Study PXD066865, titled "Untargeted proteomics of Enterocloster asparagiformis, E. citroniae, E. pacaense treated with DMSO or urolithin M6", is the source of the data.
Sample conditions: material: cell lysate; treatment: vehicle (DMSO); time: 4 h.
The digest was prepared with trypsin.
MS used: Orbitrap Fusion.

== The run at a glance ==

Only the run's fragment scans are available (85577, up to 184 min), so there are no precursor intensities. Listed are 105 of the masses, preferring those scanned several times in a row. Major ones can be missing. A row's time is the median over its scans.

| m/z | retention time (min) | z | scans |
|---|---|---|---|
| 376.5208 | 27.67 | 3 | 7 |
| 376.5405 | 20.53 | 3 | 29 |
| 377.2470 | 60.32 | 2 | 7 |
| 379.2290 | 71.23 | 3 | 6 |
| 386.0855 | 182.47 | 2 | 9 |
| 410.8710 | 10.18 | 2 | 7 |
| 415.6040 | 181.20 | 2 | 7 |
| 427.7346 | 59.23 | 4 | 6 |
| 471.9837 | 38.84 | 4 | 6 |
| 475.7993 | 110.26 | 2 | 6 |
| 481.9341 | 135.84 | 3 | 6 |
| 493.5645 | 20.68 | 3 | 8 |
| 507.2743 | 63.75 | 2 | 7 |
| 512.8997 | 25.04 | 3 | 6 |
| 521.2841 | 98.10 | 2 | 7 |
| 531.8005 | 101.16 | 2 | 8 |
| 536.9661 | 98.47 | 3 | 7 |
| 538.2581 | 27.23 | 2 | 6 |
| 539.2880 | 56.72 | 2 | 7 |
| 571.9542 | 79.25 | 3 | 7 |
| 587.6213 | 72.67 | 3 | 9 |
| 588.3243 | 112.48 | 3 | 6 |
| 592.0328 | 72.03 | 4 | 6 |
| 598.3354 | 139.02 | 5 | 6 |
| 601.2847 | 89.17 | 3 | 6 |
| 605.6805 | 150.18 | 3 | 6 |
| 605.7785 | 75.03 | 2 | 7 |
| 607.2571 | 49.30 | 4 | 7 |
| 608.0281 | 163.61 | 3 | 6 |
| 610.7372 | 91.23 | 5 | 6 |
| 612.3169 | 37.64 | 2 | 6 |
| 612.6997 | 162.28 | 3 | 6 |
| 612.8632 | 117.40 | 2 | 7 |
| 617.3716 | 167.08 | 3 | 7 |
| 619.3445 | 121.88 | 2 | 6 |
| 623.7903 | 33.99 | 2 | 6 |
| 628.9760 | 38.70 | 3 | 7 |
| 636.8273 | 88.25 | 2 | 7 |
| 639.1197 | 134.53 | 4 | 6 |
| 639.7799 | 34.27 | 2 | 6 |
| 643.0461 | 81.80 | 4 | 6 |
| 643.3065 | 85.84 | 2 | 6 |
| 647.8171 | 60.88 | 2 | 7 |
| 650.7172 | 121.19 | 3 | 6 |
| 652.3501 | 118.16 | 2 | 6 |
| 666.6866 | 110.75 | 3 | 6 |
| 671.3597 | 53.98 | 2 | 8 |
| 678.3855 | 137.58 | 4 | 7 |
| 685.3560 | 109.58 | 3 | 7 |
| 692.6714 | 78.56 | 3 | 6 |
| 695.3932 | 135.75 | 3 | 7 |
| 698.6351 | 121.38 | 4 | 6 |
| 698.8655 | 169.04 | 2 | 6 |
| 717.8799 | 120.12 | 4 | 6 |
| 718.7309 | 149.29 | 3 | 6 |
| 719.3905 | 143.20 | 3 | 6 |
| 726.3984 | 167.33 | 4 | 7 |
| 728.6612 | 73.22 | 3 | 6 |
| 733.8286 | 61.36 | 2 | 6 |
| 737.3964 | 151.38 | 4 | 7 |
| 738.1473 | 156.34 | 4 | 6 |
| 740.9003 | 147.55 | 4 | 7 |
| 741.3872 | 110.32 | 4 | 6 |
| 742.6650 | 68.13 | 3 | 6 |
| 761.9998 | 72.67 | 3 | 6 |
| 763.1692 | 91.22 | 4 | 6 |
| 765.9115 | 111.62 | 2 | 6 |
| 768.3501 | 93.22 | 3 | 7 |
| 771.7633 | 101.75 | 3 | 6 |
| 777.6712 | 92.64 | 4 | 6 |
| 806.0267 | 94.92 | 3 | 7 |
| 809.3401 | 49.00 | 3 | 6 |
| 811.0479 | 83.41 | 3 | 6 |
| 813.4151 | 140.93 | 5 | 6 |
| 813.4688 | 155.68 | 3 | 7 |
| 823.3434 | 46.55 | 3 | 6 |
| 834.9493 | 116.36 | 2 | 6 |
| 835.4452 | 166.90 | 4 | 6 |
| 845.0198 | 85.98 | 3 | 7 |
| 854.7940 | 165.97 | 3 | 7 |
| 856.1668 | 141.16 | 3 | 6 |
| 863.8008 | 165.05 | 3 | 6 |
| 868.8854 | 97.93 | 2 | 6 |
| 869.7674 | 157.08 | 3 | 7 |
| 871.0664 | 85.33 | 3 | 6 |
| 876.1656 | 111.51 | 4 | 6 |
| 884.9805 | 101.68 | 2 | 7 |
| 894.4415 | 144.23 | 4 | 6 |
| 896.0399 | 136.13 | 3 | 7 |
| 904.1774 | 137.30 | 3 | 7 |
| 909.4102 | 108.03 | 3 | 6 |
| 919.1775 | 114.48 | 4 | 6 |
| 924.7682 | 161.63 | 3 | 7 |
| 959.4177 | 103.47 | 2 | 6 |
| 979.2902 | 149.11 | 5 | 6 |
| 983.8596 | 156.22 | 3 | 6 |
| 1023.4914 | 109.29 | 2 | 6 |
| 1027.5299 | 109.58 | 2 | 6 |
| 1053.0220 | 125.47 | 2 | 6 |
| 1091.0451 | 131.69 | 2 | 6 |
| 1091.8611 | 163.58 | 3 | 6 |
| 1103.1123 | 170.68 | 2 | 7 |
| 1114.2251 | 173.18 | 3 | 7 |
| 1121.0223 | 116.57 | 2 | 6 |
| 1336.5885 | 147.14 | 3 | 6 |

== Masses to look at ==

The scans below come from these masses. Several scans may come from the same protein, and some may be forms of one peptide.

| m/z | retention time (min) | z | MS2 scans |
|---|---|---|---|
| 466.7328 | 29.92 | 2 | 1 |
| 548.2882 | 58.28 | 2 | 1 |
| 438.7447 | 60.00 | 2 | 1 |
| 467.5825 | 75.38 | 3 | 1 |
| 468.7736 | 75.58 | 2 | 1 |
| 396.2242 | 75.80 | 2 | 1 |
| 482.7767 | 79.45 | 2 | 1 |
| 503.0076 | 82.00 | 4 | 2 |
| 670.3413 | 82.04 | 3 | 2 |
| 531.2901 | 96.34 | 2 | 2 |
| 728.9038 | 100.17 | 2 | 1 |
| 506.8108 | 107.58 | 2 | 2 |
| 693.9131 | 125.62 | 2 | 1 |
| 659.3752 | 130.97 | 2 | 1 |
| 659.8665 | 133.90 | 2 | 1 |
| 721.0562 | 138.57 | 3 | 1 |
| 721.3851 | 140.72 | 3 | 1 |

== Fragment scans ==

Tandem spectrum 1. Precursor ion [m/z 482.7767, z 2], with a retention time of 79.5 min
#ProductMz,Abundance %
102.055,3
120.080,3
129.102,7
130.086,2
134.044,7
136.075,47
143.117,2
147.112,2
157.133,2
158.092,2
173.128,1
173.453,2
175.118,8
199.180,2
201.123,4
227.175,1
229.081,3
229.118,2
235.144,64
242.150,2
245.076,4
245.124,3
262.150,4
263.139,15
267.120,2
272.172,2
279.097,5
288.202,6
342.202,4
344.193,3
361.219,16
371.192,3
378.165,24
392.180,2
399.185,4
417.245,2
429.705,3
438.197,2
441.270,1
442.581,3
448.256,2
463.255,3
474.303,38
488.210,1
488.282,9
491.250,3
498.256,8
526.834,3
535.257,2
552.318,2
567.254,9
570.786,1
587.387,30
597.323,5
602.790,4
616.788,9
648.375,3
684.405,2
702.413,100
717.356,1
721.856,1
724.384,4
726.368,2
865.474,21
Fragment matches:
175.118  y1 +R
262.150  y2 +S
361.219  y3 +V
474.303  y4 +I
587.387  y5 +I
702.413  y6 +D
865.474  y7 +Y
263.139  b2 +VY
378.165  b3 +D
491.250  b4 +I
158.092  y1-NH3
344.193  y3-NH3
684.405  y6-H2O
235.144  a2
463.255  a4
199.180  int. II-CO
201.123  int. DI-CO
227.175  int. II
229.118  int. DI
279.097  int. YD
342.202  int. DII
392.180  int. YDI
441.270  int. DIIV
136.075  Imm-Y
What it could be:
1. VYDIIVSR [0.99]
Source protein: a variant or close relative of Xanthine phosphoribosyltransferase (xpt, A0ABV1D2Q1, Enterocloster hominis)

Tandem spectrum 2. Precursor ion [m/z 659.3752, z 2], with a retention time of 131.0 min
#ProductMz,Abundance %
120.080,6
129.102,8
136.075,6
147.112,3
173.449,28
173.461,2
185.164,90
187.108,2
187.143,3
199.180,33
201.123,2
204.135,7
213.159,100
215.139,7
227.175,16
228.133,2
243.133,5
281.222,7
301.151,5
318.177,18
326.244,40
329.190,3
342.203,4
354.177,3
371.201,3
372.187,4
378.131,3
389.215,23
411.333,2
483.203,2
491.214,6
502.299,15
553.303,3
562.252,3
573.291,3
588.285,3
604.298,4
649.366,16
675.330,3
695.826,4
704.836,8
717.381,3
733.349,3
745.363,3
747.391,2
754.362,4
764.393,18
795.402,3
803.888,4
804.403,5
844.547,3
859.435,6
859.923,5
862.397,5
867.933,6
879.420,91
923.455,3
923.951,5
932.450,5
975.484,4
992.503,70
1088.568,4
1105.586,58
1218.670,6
Fragment matches:
147.112  y1 +K
204.135  y2 +G
318.177  y3 +N
389.215  y4 +A
502.299  y5 +L
649.366  y6 +F
764.393  y7 +D
879.420  y8 +D
992.503  y9 +I
1105.586  y10 +L
553.303  y10++
1218.670  y11 +L
213.159  b2 +VL
326.244  b3 +L
129.102  y1-H2O
187.108  y2-NH3
301.151  y3-NH3
371.201  y4-H2O
372.187  y4-NH3
862.397  y8-NH3
975.484  y9-NH3
1088.568  y10-NH3
185.164  a2
199.180  int. LL-CO
227.175  int. LL
342.203  int. LID
378.131  int. DDF
491.214  int. IDDF
120.080  Imm-F
What it could be:
1. VLLIDDFLANGK [0.99]
Source protein: Xanthine phosphoribosyltransferase (xpt, A0ABV1D2Q1, Enterocloster hominis)

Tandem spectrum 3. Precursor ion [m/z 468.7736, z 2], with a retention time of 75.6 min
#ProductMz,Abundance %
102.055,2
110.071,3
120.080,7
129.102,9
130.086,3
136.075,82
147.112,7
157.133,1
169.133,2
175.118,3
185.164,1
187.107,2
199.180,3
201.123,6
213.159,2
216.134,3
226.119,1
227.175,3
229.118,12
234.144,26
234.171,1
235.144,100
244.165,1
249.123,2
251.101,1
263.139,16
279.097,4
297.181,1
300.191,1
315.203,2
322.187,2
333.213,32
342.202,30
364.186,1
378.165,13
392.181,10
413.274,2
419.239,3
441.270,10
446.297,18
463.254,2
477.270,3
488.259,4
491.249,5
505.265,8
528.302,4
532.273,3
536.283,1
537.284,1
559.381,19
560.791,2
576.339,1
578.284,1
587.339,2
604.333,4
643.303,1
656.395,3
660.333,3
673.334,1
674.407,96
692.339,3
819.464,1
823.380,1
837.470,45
Fragment matches:
147.112  y1 +K
234.144  y2 +S
333.213  y3 +V
446.297  y4 +I
559.381  y5 +I
674.407  y6 +D
837.470  y7 +Y
419.239  y7++
263.139  b2 +VY
378.165  b3 +D
491.249  b4 +I
604.333  b5 +I
129.102  y1-H2O
130.086  y1-NH3
216.134  y2-H2O
315.203  y3-H2O
656.395  y6-H2O
819.464  y7-H2O
235.144  a2
463.254  a4
576.339  a5
185.164  int. IV-CO
187.107  int. VS
199.180  int. II-CO
201.123  int. DI-CO
213.159  int. IV
227.175  int. II
229.118  int. DI
251.101  int. YD-CO
279.097  int. YD
300.191  int. IVS
342.202  int. DII
392.181  int. YDI
413.274  int. IIVS
441.270  int. DIIV
505.265  int. YDII
136.075  Imm-Y
What it could be:
1. VYDIIVSK [0.99]
Source protein: Xanthine phosphoribosyltransferase (xpt, A0ABV1D2Q1, Enterocloster hominis)

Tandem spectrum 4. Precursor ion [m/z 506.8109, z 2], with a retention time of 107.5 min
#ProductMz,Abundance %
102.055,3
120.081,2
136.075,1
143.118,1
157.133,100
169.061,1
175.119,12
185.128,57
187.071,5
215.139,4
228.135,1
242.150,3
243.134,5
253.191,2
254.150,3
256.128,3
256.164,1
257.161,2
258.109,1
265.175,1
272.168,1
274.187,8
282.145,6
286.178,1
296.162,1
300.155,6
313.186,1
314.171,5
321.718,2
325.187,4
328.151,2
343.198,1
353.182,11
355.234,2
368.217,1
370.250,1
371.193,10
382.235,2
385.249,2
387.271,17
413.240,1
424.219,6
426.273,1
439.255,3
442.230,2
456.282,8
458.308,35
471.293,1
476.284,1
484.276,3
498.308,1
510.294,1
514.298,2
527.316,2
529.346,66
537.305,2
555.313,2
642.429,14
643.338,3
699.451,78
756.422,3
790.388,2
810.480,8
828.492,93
Fragment matches:
175.119  y1 +R
274.187  y2 +V
387.271  y3 +L
458.308  y4 +A
529.346  y5 +A
265.175  y5++
642.429  y6 +L
321.718  y6++
699.451  y7 +G
828.492  y8 +E
471.293  y9++ +L
185.128  b2 +AL
314.171  b3 +E
371.193  b4 +G
484.276  b5 +L
555.313  b6 +A
257.161  y2-NH3
810.480  y8-H2O
296.162  b3-H2O
353.182  b4-H2O
537.305  b6-H2O
157.133  a2
286.178  a3
343.198  a4
456.282  a5
527.316  a6
169.061  int. EG-H2O
187.071  int. EG
215.139  int. LE-CO
242.150  int. GLA
243.134  int. LE
256.164  int. LAA
282.145  int. LEG-H2O
300.155  int. LEG
313.186  int. GLAA
355.234  int. AALV
413.240  int. LEGL
102.055  Imm-E
What it could be:
1. ALEGLAALVR [0.99]
Source protein: Xanthine phosphoribosyltransferase (xpt, A0ABV1D2Q1, Enterocloster hominis)

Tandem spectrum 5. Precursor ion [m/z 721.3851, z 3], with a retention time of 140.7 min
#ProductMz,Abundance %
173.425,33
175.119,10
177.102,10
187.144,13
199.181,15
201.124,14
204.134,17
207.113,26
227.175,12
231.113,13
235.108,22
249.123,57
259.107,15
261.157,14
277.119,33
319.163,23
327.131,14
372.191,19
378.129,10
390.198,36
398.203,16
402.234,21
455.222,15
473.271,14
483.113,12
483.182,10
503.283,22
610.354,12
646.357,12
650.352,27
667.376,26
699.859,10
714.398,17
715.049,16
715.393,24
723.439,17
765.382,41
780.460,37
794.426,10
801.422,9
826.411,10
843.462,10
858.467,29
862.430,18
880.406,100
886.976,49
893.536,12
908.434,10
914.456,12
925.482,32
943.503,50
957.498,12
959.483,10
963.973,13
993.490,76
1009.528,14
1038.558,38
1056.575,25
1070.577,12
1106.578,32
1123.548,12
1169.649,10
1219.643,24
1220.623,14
Fragment matches:
204.134  y2 +GK
319.163  y3 +N[Deamidated]
503.283  y5 +LA
650.352  y6 +F
765.382  y7 +D
880.406  y8 +D
993.490  y9 +I
1106.578  y10 +L
1219.643  y11 +L
858.467  y16++
277.119  b2 +EF
390.198  b3 +L
943.503  b9
1056.575  b10 +L
1169.649  b11 +L
886.976  b16++
801.422  y15-NH3++
259.107  b2-H2O
372.191  b3-H2O
826.411  b8-H2O
925.482  b9-H2O
1038.558  b10-H2O
249.123  a2
715.393  parent-H2O+++
199.181  int. LL-CO
227.175  int. LL
327.131  int. GPGD
378.129  int. DDF
398.203  int. PGDK
610.354  int. PGDKVL
What it could be:
1. EFLGPGDKVLLIDDFLAN[Deamidated]GK [0.99]
Source protein: Xanthine phosphoribosyltransferase (xpt, A0ABV1D2Q1, Enterocloster hominis)

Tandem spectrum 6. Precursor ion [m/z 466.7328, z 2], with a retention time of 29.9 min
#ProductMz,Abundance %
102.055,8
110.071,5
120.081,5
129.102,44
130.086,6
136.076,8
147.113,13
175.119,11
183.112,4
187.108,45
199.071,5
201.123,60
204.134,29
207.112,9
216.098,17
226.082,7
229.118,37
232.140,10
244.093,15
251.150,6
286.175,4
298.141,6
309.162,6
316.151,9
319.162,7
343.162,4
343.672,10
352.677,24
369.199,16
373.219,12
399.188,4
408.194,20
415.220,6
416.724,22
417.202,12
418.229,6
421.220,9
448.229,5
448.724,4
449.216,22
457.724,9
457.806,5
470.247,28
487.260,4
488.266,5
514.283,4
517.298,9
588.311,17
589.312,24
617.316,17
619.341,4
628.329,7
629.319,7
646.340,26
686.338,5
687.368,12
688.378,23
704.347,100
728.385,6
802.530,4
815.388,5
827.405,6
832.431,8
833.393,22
Fragment matches:
175.119  y1 +R
232.140  y2 +G
369.199  y3 +H
470.247  y4 +T
617.316  y5 +F
309.162  y5++
704.347  y6 +S
352.677  y6++
833.393  y7 +E
417.202  y7++
229.118  b2 +VE
316.151  b3 +S
686.338  y6-H2O
343.672  y6-H2O++
408.194  y7-H2O++
298.141  b3-H2O
201.123  a2
457.724  parent-H2O++
102.055  Imm-E
110.071  Imm-H
120.081  Imm-F
What it could be:
1. VESFTHGR [0.99]
Source protein: Xanthine phosphoribosyltransferase (xpt, A0ABV1D2Q1, Enterocloster hominis)
Looks chimeric with: NEVTNPTR, charge 2, m/z 465.74; its peaks: b2 244.093, b3 343.162, y3 373.219, y4 487.260, y5 588.311

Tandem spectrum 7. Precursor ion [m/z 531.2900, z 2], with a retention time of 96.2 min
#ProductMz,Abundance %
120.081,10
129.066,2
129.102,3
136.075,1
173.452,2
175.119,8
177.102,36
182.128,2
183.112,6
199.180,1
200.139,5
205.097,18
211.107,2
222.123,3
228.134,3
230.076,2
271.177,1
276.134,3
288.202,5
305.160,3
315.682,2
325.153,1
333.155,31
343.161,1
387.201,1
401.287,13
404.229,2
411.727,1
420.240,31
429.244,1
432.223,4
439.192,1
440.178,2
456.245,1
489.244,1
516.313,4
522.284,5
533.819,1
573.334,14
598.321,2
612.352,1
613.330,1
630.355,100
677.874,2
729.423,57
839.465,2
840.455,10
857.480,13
Fragment matches:
175.119  y1 +R
288.202  y2 +L
401.287  y3 +L
516.313  y4 +D
573.334  y5 +G
630.355  y6 +G
315.682  y6++
729.423  y7 +V
857.480  y8 +Q
429.244  y8++
205.097  b2 +GF
333.155  b3 +Q
432.223  b4 +V
489.244  b5 +G
271.177  y2-NH3
613.330  y6-NH3
839.465  y8-H2O
840.455  y8-NH3
420.240  y8-H2O++
177.102  a2
305.160  a3
404.229  a4
522.284  parent-H2O++
200.139  int. QV-CO
228.134  int. QV
230.076  int. GGD
276.134  int. FQ
343.161  int. GGDL
120.081  Imm-F
What it could be:
1. GFQVGGDLLR [0.99]
Source protein: Xanthine phosphoribosyltransferase (xpt, A0ABV1D2Q1, Enterocloster hominis)

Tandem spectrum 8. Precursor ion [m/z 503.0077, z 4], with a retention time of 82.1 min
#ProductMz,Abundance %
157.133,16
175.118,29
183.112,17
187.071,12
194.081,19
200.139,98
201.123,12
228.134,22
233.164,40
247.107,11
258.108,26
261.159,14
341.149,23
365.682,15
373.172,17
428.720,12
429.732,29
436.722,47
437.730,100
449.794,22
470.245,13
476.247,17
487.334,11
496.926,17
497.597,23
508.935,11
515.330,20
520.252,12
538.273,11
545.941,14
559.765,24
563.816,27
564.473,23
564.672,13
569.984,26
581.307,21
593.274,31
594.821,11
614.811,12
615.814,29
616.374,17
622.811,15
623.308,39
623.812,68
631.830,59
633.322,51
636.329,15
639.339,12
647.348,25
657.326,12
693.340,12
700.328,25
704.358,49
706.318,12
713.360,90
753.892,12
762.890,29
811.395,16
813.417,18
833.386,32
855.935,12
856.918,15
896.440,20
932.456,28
Relative to scan 6, the neutral mass is about 1076.55 Da heavier. Shared peaks include scan 6's y1, y4, y6 and y7.
Fragment matches:
175.118  y1 +R
470.245  y4 +THG
704.358  y6 +SF
833.386  y7 +E
932.456  y8 +V
581.307  y10++ +TK
631.830  y11++ +T
713.360  y12++ +Y
762.890  y13++ +V
508.935  y13+++
855.935  y15++ +GE
228.134  b2 +NI
622.811  y11-H2O++
623.308  y11-NH3++
753.892  y13-H2O++
200.139  a2
258.108  int. AGE
What it could be:
1. NIAGEVYTTKVESFTHGR [0.99]
Source protein: Xanthine phosphoribosyltransferase (xpt, A0ABV1D2Q1, Enterocloster hominis)

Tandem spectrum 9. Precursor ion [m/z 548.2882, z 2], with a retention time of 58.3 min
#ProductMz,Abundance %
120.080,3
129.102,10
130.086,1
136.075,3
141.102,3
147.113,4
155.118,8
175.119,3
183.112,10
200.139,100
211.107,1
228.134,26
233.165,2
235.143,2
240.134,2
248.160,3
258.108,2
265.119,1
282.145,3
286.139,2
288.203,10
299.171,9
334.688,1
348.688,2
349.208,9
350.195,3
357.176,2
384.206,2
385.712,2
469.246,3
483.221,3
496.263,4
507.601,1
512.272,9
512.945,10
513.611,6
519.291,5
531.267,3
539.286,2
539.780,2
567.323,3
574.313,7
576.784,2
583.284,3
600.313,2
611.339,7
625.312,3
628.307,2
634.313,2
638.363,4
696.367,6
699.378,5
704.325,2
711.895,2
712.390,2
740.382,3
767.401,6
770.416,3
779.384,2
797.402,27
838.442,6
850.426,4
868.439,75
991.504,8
Fragment matches:
147.113  y1 +K
248.160  y2 +T
349.208  y3 +T
512.272  y4 +Y
611.339  y5 +V
740.382  y6 +E
797.402  y7 +G
868.439  y8 +A
228.134  b2 +NI
299.171  b3 +A
129.102  y1-H2O
130.086  y1-NH3
779.384  y7-H2O
850.426  y8-H2O
211.107  b2-NH3
282.145  b3-NH3
200.139  a2
539.286  parent-H2O++
258.108  int. AGE
265.119  int. YT
286.139  int. GEV
357.176  int. AGEV
136.075  Imm-Y
What it could be:
1. NIAGEVYTTK [0.99]
Source protein: Xanthine phosphoribosyltransferase (xpt, A0ABV1D2Q1, Enterocloster hominis)

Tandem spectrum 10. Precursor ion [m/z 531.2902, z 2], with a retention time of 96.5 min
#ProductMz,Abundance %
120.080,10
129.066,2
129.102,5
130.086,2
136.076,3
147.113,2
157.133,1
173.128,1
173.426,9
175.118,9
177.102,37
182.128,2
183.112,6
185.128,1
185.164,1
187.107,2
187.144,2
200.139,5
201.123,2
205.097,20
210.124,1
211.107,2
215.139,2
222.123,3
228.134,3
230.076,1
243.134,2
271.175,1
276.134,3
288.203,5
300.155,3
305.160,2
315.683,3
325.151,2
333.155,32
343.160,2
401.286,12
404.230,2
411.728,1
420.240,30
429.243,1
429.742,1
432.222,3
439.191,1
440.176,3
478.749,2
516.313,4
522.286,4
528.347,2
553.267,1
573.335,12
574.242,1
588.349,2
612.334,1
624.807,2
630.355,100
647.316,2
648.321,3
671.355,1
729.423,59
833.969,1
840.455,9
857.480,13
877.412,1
Same precursor as scan 7 and at about the same time. Shared peaks include that scan's y3, y4, y5, y6, y6++, y7, y8 and y8++.
Fragment matches:
175.118  y1 +R
288.203  y2 +L
401.286  y3 +L
516.313  y4 +D
573.335  y5 +G
630.355  y6 +G
315.683  y6++
729.423  y7 +V
857.480  y8 +Q
429.243  y8++
205.097  b2 +GF
333.155  b3 +Q
432.222  b4 +V
271.175  y2-NH3
840.455  y8-NH3
420.240  y8-H2O++
177.102  a2
305.160  a3
404.230  a4
522.286  parent-H2O++
200.139  int. QV-CO
228.134  int. QV
230.076  int. GGD
276.134  int. FQ
343.160  int. GGDL
120.080  Imm-F
429.742  y8++ isotope
What it could be:
1. GFQVGGDLLR [0.99]
Source protein: Xanthine phosphoribosyltransferase (xpt, A0ABV1D2Q1, Enterocloster hominis)

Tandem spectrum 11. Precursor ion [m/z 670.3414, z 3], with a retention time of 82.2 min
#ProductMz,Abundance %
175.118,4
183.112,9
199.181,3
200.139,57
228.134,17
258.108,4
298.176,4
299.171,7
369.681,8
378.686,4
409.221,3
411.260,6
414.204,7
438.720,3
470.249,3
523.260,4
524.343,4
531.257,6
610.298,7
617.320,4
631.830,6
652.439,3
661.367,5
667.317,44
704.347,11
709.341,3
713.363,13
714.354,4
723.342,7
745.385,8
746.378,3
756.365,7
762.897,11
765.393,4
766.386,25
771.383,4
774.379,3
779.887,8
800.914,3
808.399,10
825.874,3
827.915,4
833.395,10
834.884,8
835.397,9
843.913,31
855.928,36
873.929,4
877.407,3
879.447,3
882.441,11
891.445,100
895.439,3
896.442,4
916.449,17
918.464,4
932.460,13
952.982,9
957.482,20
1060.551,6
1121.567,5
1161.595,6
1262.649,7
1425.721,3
Same neutral mass as scan 8, at another charge and at about the same time. Recurring here: scan 8's y4, y6, y7, y8, y11++, y12++, y13++ and y15++.
Fragment matches:
175.118  y1 +R
470.249  y4 +THG
617.320  y5 +F
704.347  y6 +S
833.395  y7 +E
932.460  y8 +V
1060.551  y9 +K
1161.595  y10 +T
1262.649  y11 +T
631.830  y11++
1425.721  y12 +Y
713.363  y12++
762.897  y13++ +V
855.928  y15++ +GE
891.445  y16++ +A
228.134  b2 +NI
299.171  b3 +A
882.441  y16-H2O++
200.139  a2
258.108  int. AGE
What it could be:
1. NIAGEVYTTKVESFTHGR [0.99]
Source protein: Xanthine phosphoribosyltransferase (xpt, A0ABV1D2Q1, Enterocloster hominis)
Looks chimeric with: RGDIGSTSAAYATGHLGAVQVGSNAYR, charge 4, m/z 670.59; its peaks: y3 409.221, y4 523.260, y5 610.298, y6 667.317, y7 766.386, b8 774.379, b10 916.449, y11 1121.567

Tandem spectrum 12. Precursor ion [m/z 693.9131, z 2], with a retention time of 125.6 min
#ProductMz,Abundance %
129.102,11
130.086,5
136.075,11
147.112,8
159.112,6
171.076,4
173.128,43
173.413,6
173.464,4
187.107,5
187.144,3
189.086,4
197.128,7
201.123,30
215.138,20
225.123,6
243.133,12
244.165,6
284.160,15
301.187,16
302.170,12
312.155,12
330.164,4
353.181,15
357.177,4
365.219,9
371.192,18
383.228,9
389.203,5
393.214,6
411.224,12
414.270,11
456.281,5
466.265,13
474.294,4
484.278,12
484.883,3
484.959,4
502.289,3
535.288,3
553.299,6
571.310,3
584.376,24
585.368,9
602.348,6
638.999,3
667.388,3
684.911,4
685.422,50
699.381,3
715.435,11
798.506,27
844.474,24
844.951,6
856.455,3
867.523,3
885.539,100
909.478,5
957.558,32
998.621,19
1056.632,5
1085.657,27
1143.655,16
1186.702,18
Fragment matches:
147.112  y1 +K
244.165  y2 +P
301.187  y3 +G
414.270  y4 +L
584.376  y6 +GL
685.422  y7 +T
798.506  y8 +I
885.539  y9 +S
998.621  y10 +L
1085.657  y11 +S
1186.702  y12 +T
201.123  b2 +SL
302.170  b3 +T
389.203  b4 +S
502.289  b5 +L
1143.655  b12
129.102  y1-H2O
130.086  y1-NH3
867.523  y9-H2O
284.160  b3-H2O
371.192  b4-H2O
484.278  b5-H2O
571.310  b6-H2O
173.128  a2
474.294  a5
684.911  parent-H2O++
171.076  int. TS-H2O
187.144  int. LT-CO
189.086  int. TS
197.128  int. LT-H2O
215.138  int. LT
What it could be:
1. SLTSLSITGLLGPK [0.99]
Source protein: ABC transporter, ATP-binding protein (CLOSTASPAR_00788, C0CUY7, [Clostridium] asparagiforme)

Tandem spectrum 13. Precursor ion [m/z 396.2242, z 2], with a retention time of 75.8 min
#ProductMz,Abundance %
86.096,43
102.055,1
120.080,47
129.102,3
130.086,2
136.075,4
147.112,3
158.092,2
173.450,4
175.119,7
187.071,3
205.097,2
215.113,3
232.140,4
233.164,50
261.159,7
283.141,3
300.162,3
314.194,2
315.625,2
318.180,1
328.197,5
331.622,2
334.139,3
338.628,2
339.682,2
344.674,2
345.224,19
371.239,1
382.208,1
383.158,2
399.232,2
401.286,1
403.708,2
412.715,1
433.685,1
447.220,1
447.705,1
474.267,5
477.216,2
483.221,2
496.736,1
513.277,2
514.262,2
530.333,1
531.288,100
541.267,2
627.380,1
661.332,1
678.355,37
Fragment matches:
175.119  y1 +R
232.140  y2 +G
345.224  y3 +I
474.267  y4 +E
531.288  y5 +G
678.355  y6 +F
339.682  y6++
261.159  b2 +LF
318.180  b3 +G
447.220  b4 +E
158.092  y1-NH3
215.113  y2-NH3
328.197  y3-NH3
513.277  y5-H2O
514.262  y5-NH3
661.332  y6-NH3
233.164  a2
187.071  int. GE
205.097  int. FG
334.139  int. FGE
86.096  Imm-L/I
102.055  Imm-E
120.080  Imm-F
What it could be:
1. LFGEIGR [0.99]
Source protein: Xanthine phosphoribosyltransferase (xpt, A0ABV1D2Q1, Enterocloster hominis)

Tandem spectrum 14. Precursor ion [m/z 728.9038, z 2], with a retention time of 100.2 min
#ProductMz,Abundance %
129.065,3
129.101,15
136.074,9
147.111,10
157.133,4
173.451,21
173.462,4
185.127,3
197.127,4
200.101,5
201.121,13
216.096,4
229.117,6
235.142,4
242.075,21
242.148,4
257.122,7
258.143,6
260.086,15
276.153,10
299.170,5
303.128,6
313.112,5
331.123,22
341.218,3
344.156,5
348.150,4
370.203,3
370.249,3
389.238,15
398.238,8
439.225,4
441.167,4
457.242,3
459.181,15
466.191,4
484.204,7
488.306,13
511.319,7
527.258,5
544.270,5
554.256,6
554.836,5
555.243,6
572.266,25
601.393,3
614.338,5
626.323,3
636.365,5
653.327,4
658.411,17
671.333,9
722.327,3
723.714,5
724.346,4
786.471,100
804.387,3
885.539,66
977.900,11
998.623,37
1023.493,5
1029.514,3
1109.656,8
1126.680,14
Fragment matches:
147.111  y1 +K
276.153  y2 +E
389.238  y3 +I
488.306  y4 +V
601.393  y5 +I
658.411  y6 +G
786.471  y8 +GA
885.539  y9 +V
998.623  y10 +L
1126.680  y11 +Q
260.086  b3 +DSG
331.123  b4 +A
459.181  b5 +Q
572.266  b6 +L
671.333  b7 +V
129.101  y1-H2O
258.143  y2-H2O
1109.656  y11-NH3
554.836  y11-H2O++
242.075  b3-H2O
313.112  b4-H2O
441.167  b5-H2O
554.256  b6-H2O
555.243  b6-NH3
653.327  b7-H2O
303.128  a4
544.270  a6
129.065  int. GA
200.101  int. AQ
216.096  int. SGA
242.148  int. QL
257.122  int. GAQ
299.170  int. GAGI
341.218  int. QLV
344.156  int. SGAQ
398.238  int. QLVG
What it could be:
1. DSGAQLVGAGIVIEK [0.99]
Source protein: Xanthine phosphoribosyltransferase (xpt, A0ABV1D2Q1, Enterocloster hominis)

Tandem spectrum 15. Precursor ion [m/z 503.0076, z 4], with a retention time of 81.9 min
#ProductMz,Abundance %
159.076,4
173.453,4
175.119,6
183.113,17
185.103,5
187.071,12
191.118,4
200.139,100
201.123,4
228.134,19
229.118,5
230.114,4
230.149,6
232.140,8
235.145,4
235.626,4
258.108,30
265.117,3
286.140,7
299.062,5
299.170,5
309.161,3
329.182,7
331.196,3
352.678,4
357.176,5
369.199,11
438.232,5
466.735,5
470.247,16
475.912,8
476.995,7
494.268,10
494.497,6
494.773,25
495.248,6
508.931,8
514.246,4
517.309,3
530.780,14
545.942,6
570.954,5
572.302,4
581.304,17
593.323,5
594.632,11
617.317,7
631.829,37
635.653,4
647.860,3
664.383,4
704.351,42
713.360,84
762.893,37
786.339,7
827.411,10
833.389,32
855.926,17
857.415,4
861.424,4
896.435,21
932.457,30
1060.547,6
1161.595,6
The same precursor as scan 8 and at about the same time. Recurring here: scan 8's y7, y8, y10++, y11++, y12++, y13++, y13+++ and y15++.
Fragment matches:
175.119  y1 +R
232.140  y2 +G
369.199  y3 +H
185.103  y3++
470.247  y4 +T
235.626  y4++
617.317  y5 +F
309.161  y5++
704.351  y6 +S
352.678  y6++
833.389  y7 +E
932.457  y8 +V
466.735  y8++
1060.547  y9 +K
530.780  y9++
1161.595  y10 +T
581.304  y10++
631.829  y11++ +T
713.360  y12++ +Y
475.912  y12+++
762.893  y13++ +V
508.931  y13+++
827.411  y14++ +E
855.926  y15++ +G
570.954  y15+++
594.632  y16+++ +A
228.134  b2 +NI
299.170  b3 +A
572.302  y10-H2O++
200.139  a2
159.076  int. GE-CO
187.071  int. GE
201.123  int. EV-CO
229.118  int. EV
230.149  int. TK
258.108  int. AGE
265.117  int. YT
286.140  int. GEV
331.196  int. TTK
357.176  int. AGEV
What it could be:
1. NIAGEVYTTKVESFTHGR [0.99]
Source protein: Xanthine phosphoribosyltransferase (xpt, A0ABV1D2Q1, Enterocloster hominis)

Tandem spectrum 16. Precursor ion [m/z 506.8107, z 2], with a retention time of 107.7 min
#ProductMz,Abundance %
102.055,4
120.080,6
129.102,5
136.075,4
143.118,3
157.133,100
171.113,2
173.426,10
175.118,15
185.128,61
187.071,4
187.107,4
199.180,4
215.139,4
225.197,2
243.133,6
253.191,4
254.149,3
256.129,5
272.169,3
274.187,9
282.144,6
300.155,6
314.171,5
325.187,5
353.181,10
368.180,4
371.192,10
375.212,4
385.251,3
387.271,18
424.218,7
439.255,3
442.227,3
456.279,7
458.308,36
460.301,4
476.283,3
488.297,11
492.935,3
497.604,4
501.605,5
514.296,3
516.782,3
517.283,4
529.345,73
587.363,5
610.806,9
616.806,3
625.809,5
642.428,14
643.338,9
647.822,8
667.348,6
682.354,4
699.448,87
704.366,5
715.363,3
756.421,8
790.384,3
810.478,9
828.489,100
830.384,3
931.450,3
The same precursor as scan 4 and at about the same time. Shared peaks include scan 4's y1, y2, y3, y4, y5, y6, y7 and y8.
Fragment matches:
175.118  y1 +R
274.187  y2 +V
387.271  y3 +L
458.308  y4 +A
529.345  y5 +A
642.428  y6 +L
699.448  y7 +G
828.489  y8 +E
185.128  b2 +AL
314.171  b3 +E
371.192  b4 +G
810.478  y8-H2O
353.181  b4-H2O
157.133  a2
143.118  int. GL-CO
171.113  int. GL
187.071  int. EG
215.139  int. LE-CO
243.133  int. LE
282.144  int. LEG-H2O
300.155  int. LEG
102.055  Imm-E
What it could be:
1. ALEGLAALVR [0.99]
Source protein: Xanthine phosphoribosyltransferase (xpt, A0ABV1D2Q1, Enterocloster hominis)

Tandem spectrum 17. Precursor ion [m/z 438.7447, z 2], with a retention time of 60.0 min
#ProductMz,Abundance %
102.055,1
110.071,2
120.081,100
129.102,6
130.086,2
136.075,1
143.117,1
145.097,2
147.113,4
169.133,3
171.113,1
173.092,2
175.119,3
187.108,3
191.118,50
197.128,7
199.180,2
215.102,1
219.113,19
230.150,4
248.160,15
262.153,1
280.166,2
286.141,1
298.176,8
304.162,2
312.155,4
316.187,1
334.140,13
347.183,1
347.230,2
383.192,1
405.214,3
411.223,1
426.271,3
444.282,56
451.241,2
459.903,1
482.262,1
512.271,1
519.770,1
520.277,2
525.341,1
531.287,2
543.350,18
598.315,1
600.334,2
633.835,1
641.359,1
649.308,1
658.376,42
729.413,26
Fragment matches:
147.113  y1 +K
248.160  y2 +T
347.230  y3 +V
444.282  y4 +P
543.350  y5 +V
658.376  y6 +D
729.413  y7 +A
219.113  b2 +FA
334.140  b3 +D
129.102  y1-H2O
130.086  y1-NH3
230.150  y2-H2O
426.271  y4-H2O
525.341  y5-H2O
191.118  a2
169.133  int. VP-CO
187.108  int. DV-CO
197.128  int. VP
215.102  int. DV
280.166  int. PVT-H2O
286.141  int. ADV
298.176  int. PVT
312.155  int. DVP
383.192  int. ADVP
411.223  int. DVPV
120.081  Imm-F
What it could be:
1. FADVPVTK [0.99]
Source protein: Xanthine phosphoribosyltransferase (xpt, A0ABV1D2Q1, Enterocloster hominis)

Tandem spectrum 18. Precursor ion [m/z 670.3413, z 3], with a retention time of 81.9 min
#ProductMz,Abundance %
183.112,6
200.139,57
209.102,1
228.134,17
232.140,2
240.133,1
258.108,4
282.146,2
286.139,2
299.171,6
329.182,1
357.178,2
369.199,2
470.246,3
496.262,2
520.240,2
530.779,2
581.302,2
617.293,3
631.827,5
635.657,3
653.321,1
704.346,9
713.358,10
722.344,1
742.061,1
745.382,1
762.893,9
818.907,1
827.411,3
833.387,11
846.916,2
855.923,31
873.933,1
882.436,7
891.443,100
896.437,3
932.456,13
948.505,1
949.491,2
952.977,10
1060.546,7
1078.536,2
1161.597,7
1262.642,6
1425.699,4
Same precursor as scan 11 and at about the same time. Recurring here: that scan's y10, y11, y11++, y12, y12++, y13++, y15++ and y16++.
Fragment matches:
232.140  y2 +GR
369.199  y3 +H
470.246  y4 +T
704.346  y6 +SF
833.387  y7 +E
932.456  y8 +V
1060.546  y9 +K
530.779  y9++
1161.597  y10 +T
581.302  y10++
1262.642  y11 +T
631.827  y11++
1425.699  y12 +Y
713.358  y12++
762.893  y13++ +V
827.411  y14++ +E
855.923  y15++ +G
891.443  y16++ +A
228.134  b2 +NI
299.171  b3 +A
818.907  y14-NH3++
846.916  y15-H2O++
882.436  y16-H2O++
282.146  b3-NH3
200.139  a2
258.108  int. AGE
286.139  int. GEV
357.178  int. AGEV
What it could be:
1. NIAGEVYTTKVESFTHGR [0.99]
Source protein: Xanthine phosphoribosyltransferase (xpt, A0ABV1D2Q1, Enterocloster hominis)

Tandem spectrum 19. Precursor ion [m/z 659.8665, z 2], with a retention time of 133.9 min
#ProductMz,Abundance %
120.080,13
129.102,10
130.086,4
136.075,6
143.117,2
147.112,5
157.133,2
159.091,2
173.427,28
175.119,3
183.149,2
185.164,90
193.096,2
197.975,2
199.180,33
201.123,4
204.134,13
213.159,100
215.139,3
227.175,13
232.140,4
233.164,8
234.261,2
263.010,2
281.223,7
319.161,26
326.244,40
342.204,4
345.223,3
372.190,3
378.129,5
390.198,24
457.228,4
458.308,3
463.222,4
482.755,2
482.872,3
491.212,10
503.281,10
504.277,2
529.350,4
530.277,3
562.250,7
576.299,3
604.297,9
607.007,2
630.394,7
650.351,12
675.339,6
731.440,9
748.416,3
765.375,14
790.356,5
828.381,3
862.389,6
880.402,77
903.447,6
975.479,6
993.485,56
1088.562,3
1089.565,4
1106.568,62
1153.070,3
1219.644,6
Against scan 2, the neutral mass is about 0.98 Da heavier. The peaks in common include scan 2's b2, b3, y1 and y2. Shifted by that mass: that scan's y3 to 319.161, y4 to 390.198, y5 to 503.281, y6 to 650.351, y7 to 765.375.
Fragment matches:
147.112  y1 +K
204.134  y2 +G
319.161  y3 +N[Deamidated]
390.198  y4 +A
503.281  y5 +L
650.351  y6 +F
765.375  y7 +D
880.402  y8 +D
993.485  y9 +I
1106.568  y10 +L
1219.644  y11 +L
213.159  b2 +VL
326.244  b3 +L
129.102  y1-H2O
130.086  y1-NH3
862.389  y8-H2O
975.479  y9-H2O
1088.562  y10-H2O
185.164  a2
199.180  int. LL-CO
227.175  int. LL
342.204  int. LID
378.129  int. DDF
457.228  int. LIDD
491.212  int. IDDF
120.080  Imm-F
1089.565  y10-H2O isotope
What it could be:
1. VLLIDDFLAN[Deamidated]GK [0.99]
Source protein: Xanthine phosphoribosyltransferase (xpt, A0ABV1D2Q1, Enterocloster hominis)

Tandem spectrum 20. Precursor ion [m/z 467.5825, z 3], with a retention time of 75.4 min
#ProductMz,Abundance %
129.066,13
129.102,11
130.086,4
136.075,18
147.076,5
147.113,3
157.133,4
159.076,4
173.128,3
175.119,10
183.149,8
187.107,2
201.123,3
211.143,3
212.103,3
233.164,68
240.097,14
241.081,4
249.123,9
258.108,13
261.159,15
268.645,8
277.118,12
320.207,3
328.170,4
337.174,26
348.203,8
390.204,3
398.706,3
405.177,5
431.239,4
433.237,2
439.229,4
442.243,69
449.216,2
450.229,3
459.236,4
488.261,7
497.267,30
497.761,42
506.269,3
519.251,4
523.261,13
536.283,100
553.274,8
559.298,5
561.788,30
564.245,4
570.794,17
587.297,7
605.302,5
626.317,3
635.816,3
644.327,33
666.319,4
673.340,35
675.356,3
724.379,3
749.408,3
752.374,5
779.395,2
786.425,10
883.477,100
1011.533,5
Fragment matches:
175.119  y1 +R
439.229  y3 +YT
536.283  y4 +P
268.645  y4++
673.340  y5 +H
337.174  y5++
786.425  y6 +L
883.477  y7 +P
442.243  y7++
1011.533  y8 +Q
506.269  y8++
570.794  y9++ +E
644.327  y10++ +F
261.159  b2 +LF
390.204  b3 +E
519.251  y4-NH3
328.170  y5-H2O++
497.267  y8-H2O++
497.761  y8-NH3++
561.788  y9-H2O++
635.816  y10-NH3++
605.302  b10-NH3++
233.164  a2
183.149  int. PL-CO
211.143  int. PL
240.097  int. EQ-H2O
249.123  int. FE-CO
258.108  int. EQ
277.118  int. FE
348.203  int. PLH
405.177  int. FEQ
136.075  Imm-Y
What it could be:
1. LFEQPLHPYTR [0.99]
Source protein: ABC transporter, ATP-binding protein (CLOSTASPAR_00788, C0CUY7, [Clostridium] asparagiforme)

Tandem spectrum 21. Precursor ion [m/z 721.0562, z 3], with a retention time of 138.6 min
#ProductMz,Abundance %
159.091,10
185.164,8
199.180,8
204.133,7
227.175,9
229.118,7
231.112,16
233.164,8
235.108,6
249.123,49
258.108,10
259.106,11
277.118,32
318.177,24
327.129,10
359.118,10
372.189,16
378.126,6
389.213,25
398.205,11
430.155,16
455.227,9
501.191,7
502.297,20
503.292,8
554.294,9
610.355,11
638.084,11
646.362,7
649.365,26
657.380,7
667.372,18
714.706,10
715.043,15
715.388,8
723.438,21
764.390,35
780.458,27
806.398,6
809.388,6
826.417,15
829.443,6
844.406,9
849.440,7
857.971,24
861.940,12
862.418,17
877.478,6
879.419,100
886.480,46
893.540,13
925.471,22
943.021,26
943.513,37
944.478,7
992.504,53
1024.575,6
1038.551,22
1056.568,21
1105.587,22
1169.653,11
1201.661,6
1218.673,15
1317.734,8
Against scan 5, this peptide measures about 0.99 Da lighter. Shared peaks include scan 5's b2, b10, b11 and y2. Shifted by that mass: scan 5's y3 to 318.177, y5 to 502.297, y6 to 649.365, y7 to 764.390, y8 to 879.419.
Fragment matches:
204.133  y2 +GK
318.177  y3 +N
389.213  y4 +A
502.297  y5 +L
649.365  y6 +F
764.390  y7 +D
879.419  y8 +D
992.504  y9 +I
1105.587  y10 +L
1218.673  y11 +L
1317.734  y12 +V
857.971  y16++
886.480  y17++ +G
943.021  y18++ +L
277.118  b2 +EF
1056.568  b10
1169.653  b11 +L
877.478  y17-H2O++
259.106  b2-H2O
372.189  b3-H2O
925.471  b9-H2O
1038.551  b10-H2O
249.123  a2
715.043  parent-H2O+++
199.180  int. LL-CO
227.175  int. LL
229.118  int. ID
327.129  int. GPGD
378.126  int. DDF
398.205  int. PGDK
610.355  int. PGDKVL
What it could be:
1. EFLGPGDKVLLIDDFLANGK [0.99]
Source protein: Xanthine phosphoribosyltransferase (xpt, A0ABV1D2Q1, Enterocloster hominis)

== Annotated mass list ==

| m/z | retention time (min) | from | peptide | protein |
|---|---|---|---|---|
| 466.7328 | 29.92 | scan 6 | VESFTHGR | xpt |
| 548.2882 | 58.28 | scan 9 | NIAGEVYTTK | xpt |
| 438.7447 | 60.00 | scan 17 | FADVPVTK | xpt |
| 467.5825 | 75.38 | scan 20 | LFEQPLHPYTR | ABC transporter, ATP-binding protein (C0CUY7) |
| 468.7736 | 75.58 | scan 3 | VYDIIVSK | xpt |
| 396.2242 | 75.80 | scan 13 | LFGEIGR | xpt |
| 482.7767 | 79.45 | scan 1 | VYDIIVSR | a variant or close relative of xpt |
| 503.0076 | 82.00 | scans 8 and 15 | NIAGEVYTTKVESFTHGR | xpt |
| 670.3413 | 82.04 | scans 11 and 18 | NIAGEVYTTKVESFTHGR | xpt |
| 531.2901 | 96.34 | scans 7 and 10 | GFQVGGDLLR | xpt |
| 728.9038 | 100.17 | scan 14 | DSGAQLVGAGIVIEK | xpt |
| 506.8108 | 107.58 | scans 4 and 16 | ALEGLAALVR | xpt |
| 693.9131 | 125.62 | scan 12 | SLTSLSITGLLGPK | ABC transporter, ATP-binding protein (C0CUY7) |
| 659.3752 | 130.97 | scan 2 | VLLIDDFLANGK | xpt |
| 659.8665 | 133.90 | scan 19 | VLLIDDFLAN[Deamidated]GK | xpt |
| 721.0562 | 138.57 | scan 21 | EFLGPGDKVLLIDDFLANGK | xpt |
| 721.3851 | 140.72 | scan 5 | EFLGPGDKVLLIDDFLAN[Deamidated]GK | xpt |

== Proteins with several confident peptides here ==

- Scans 1, 2, 3, 4, 5, 6, 7, 8, 9, 10, 11, 13, 14, 15, 16, 17, 18, 19 and 21: 12 peptides of Xanthine phosphoribosyltransferase (xpt, A0ABV1D2Q1, Enterocloster hominis) or of its close relatives.
- Scans 12 and 20: 2 peptides of ABC transporter, ATP-binding protein (CLOSTASPAR_00788, C0CUY7, [Clostridium] asparagiforme). These scans cover residues 48-61 and 242-252 of its 324 residues.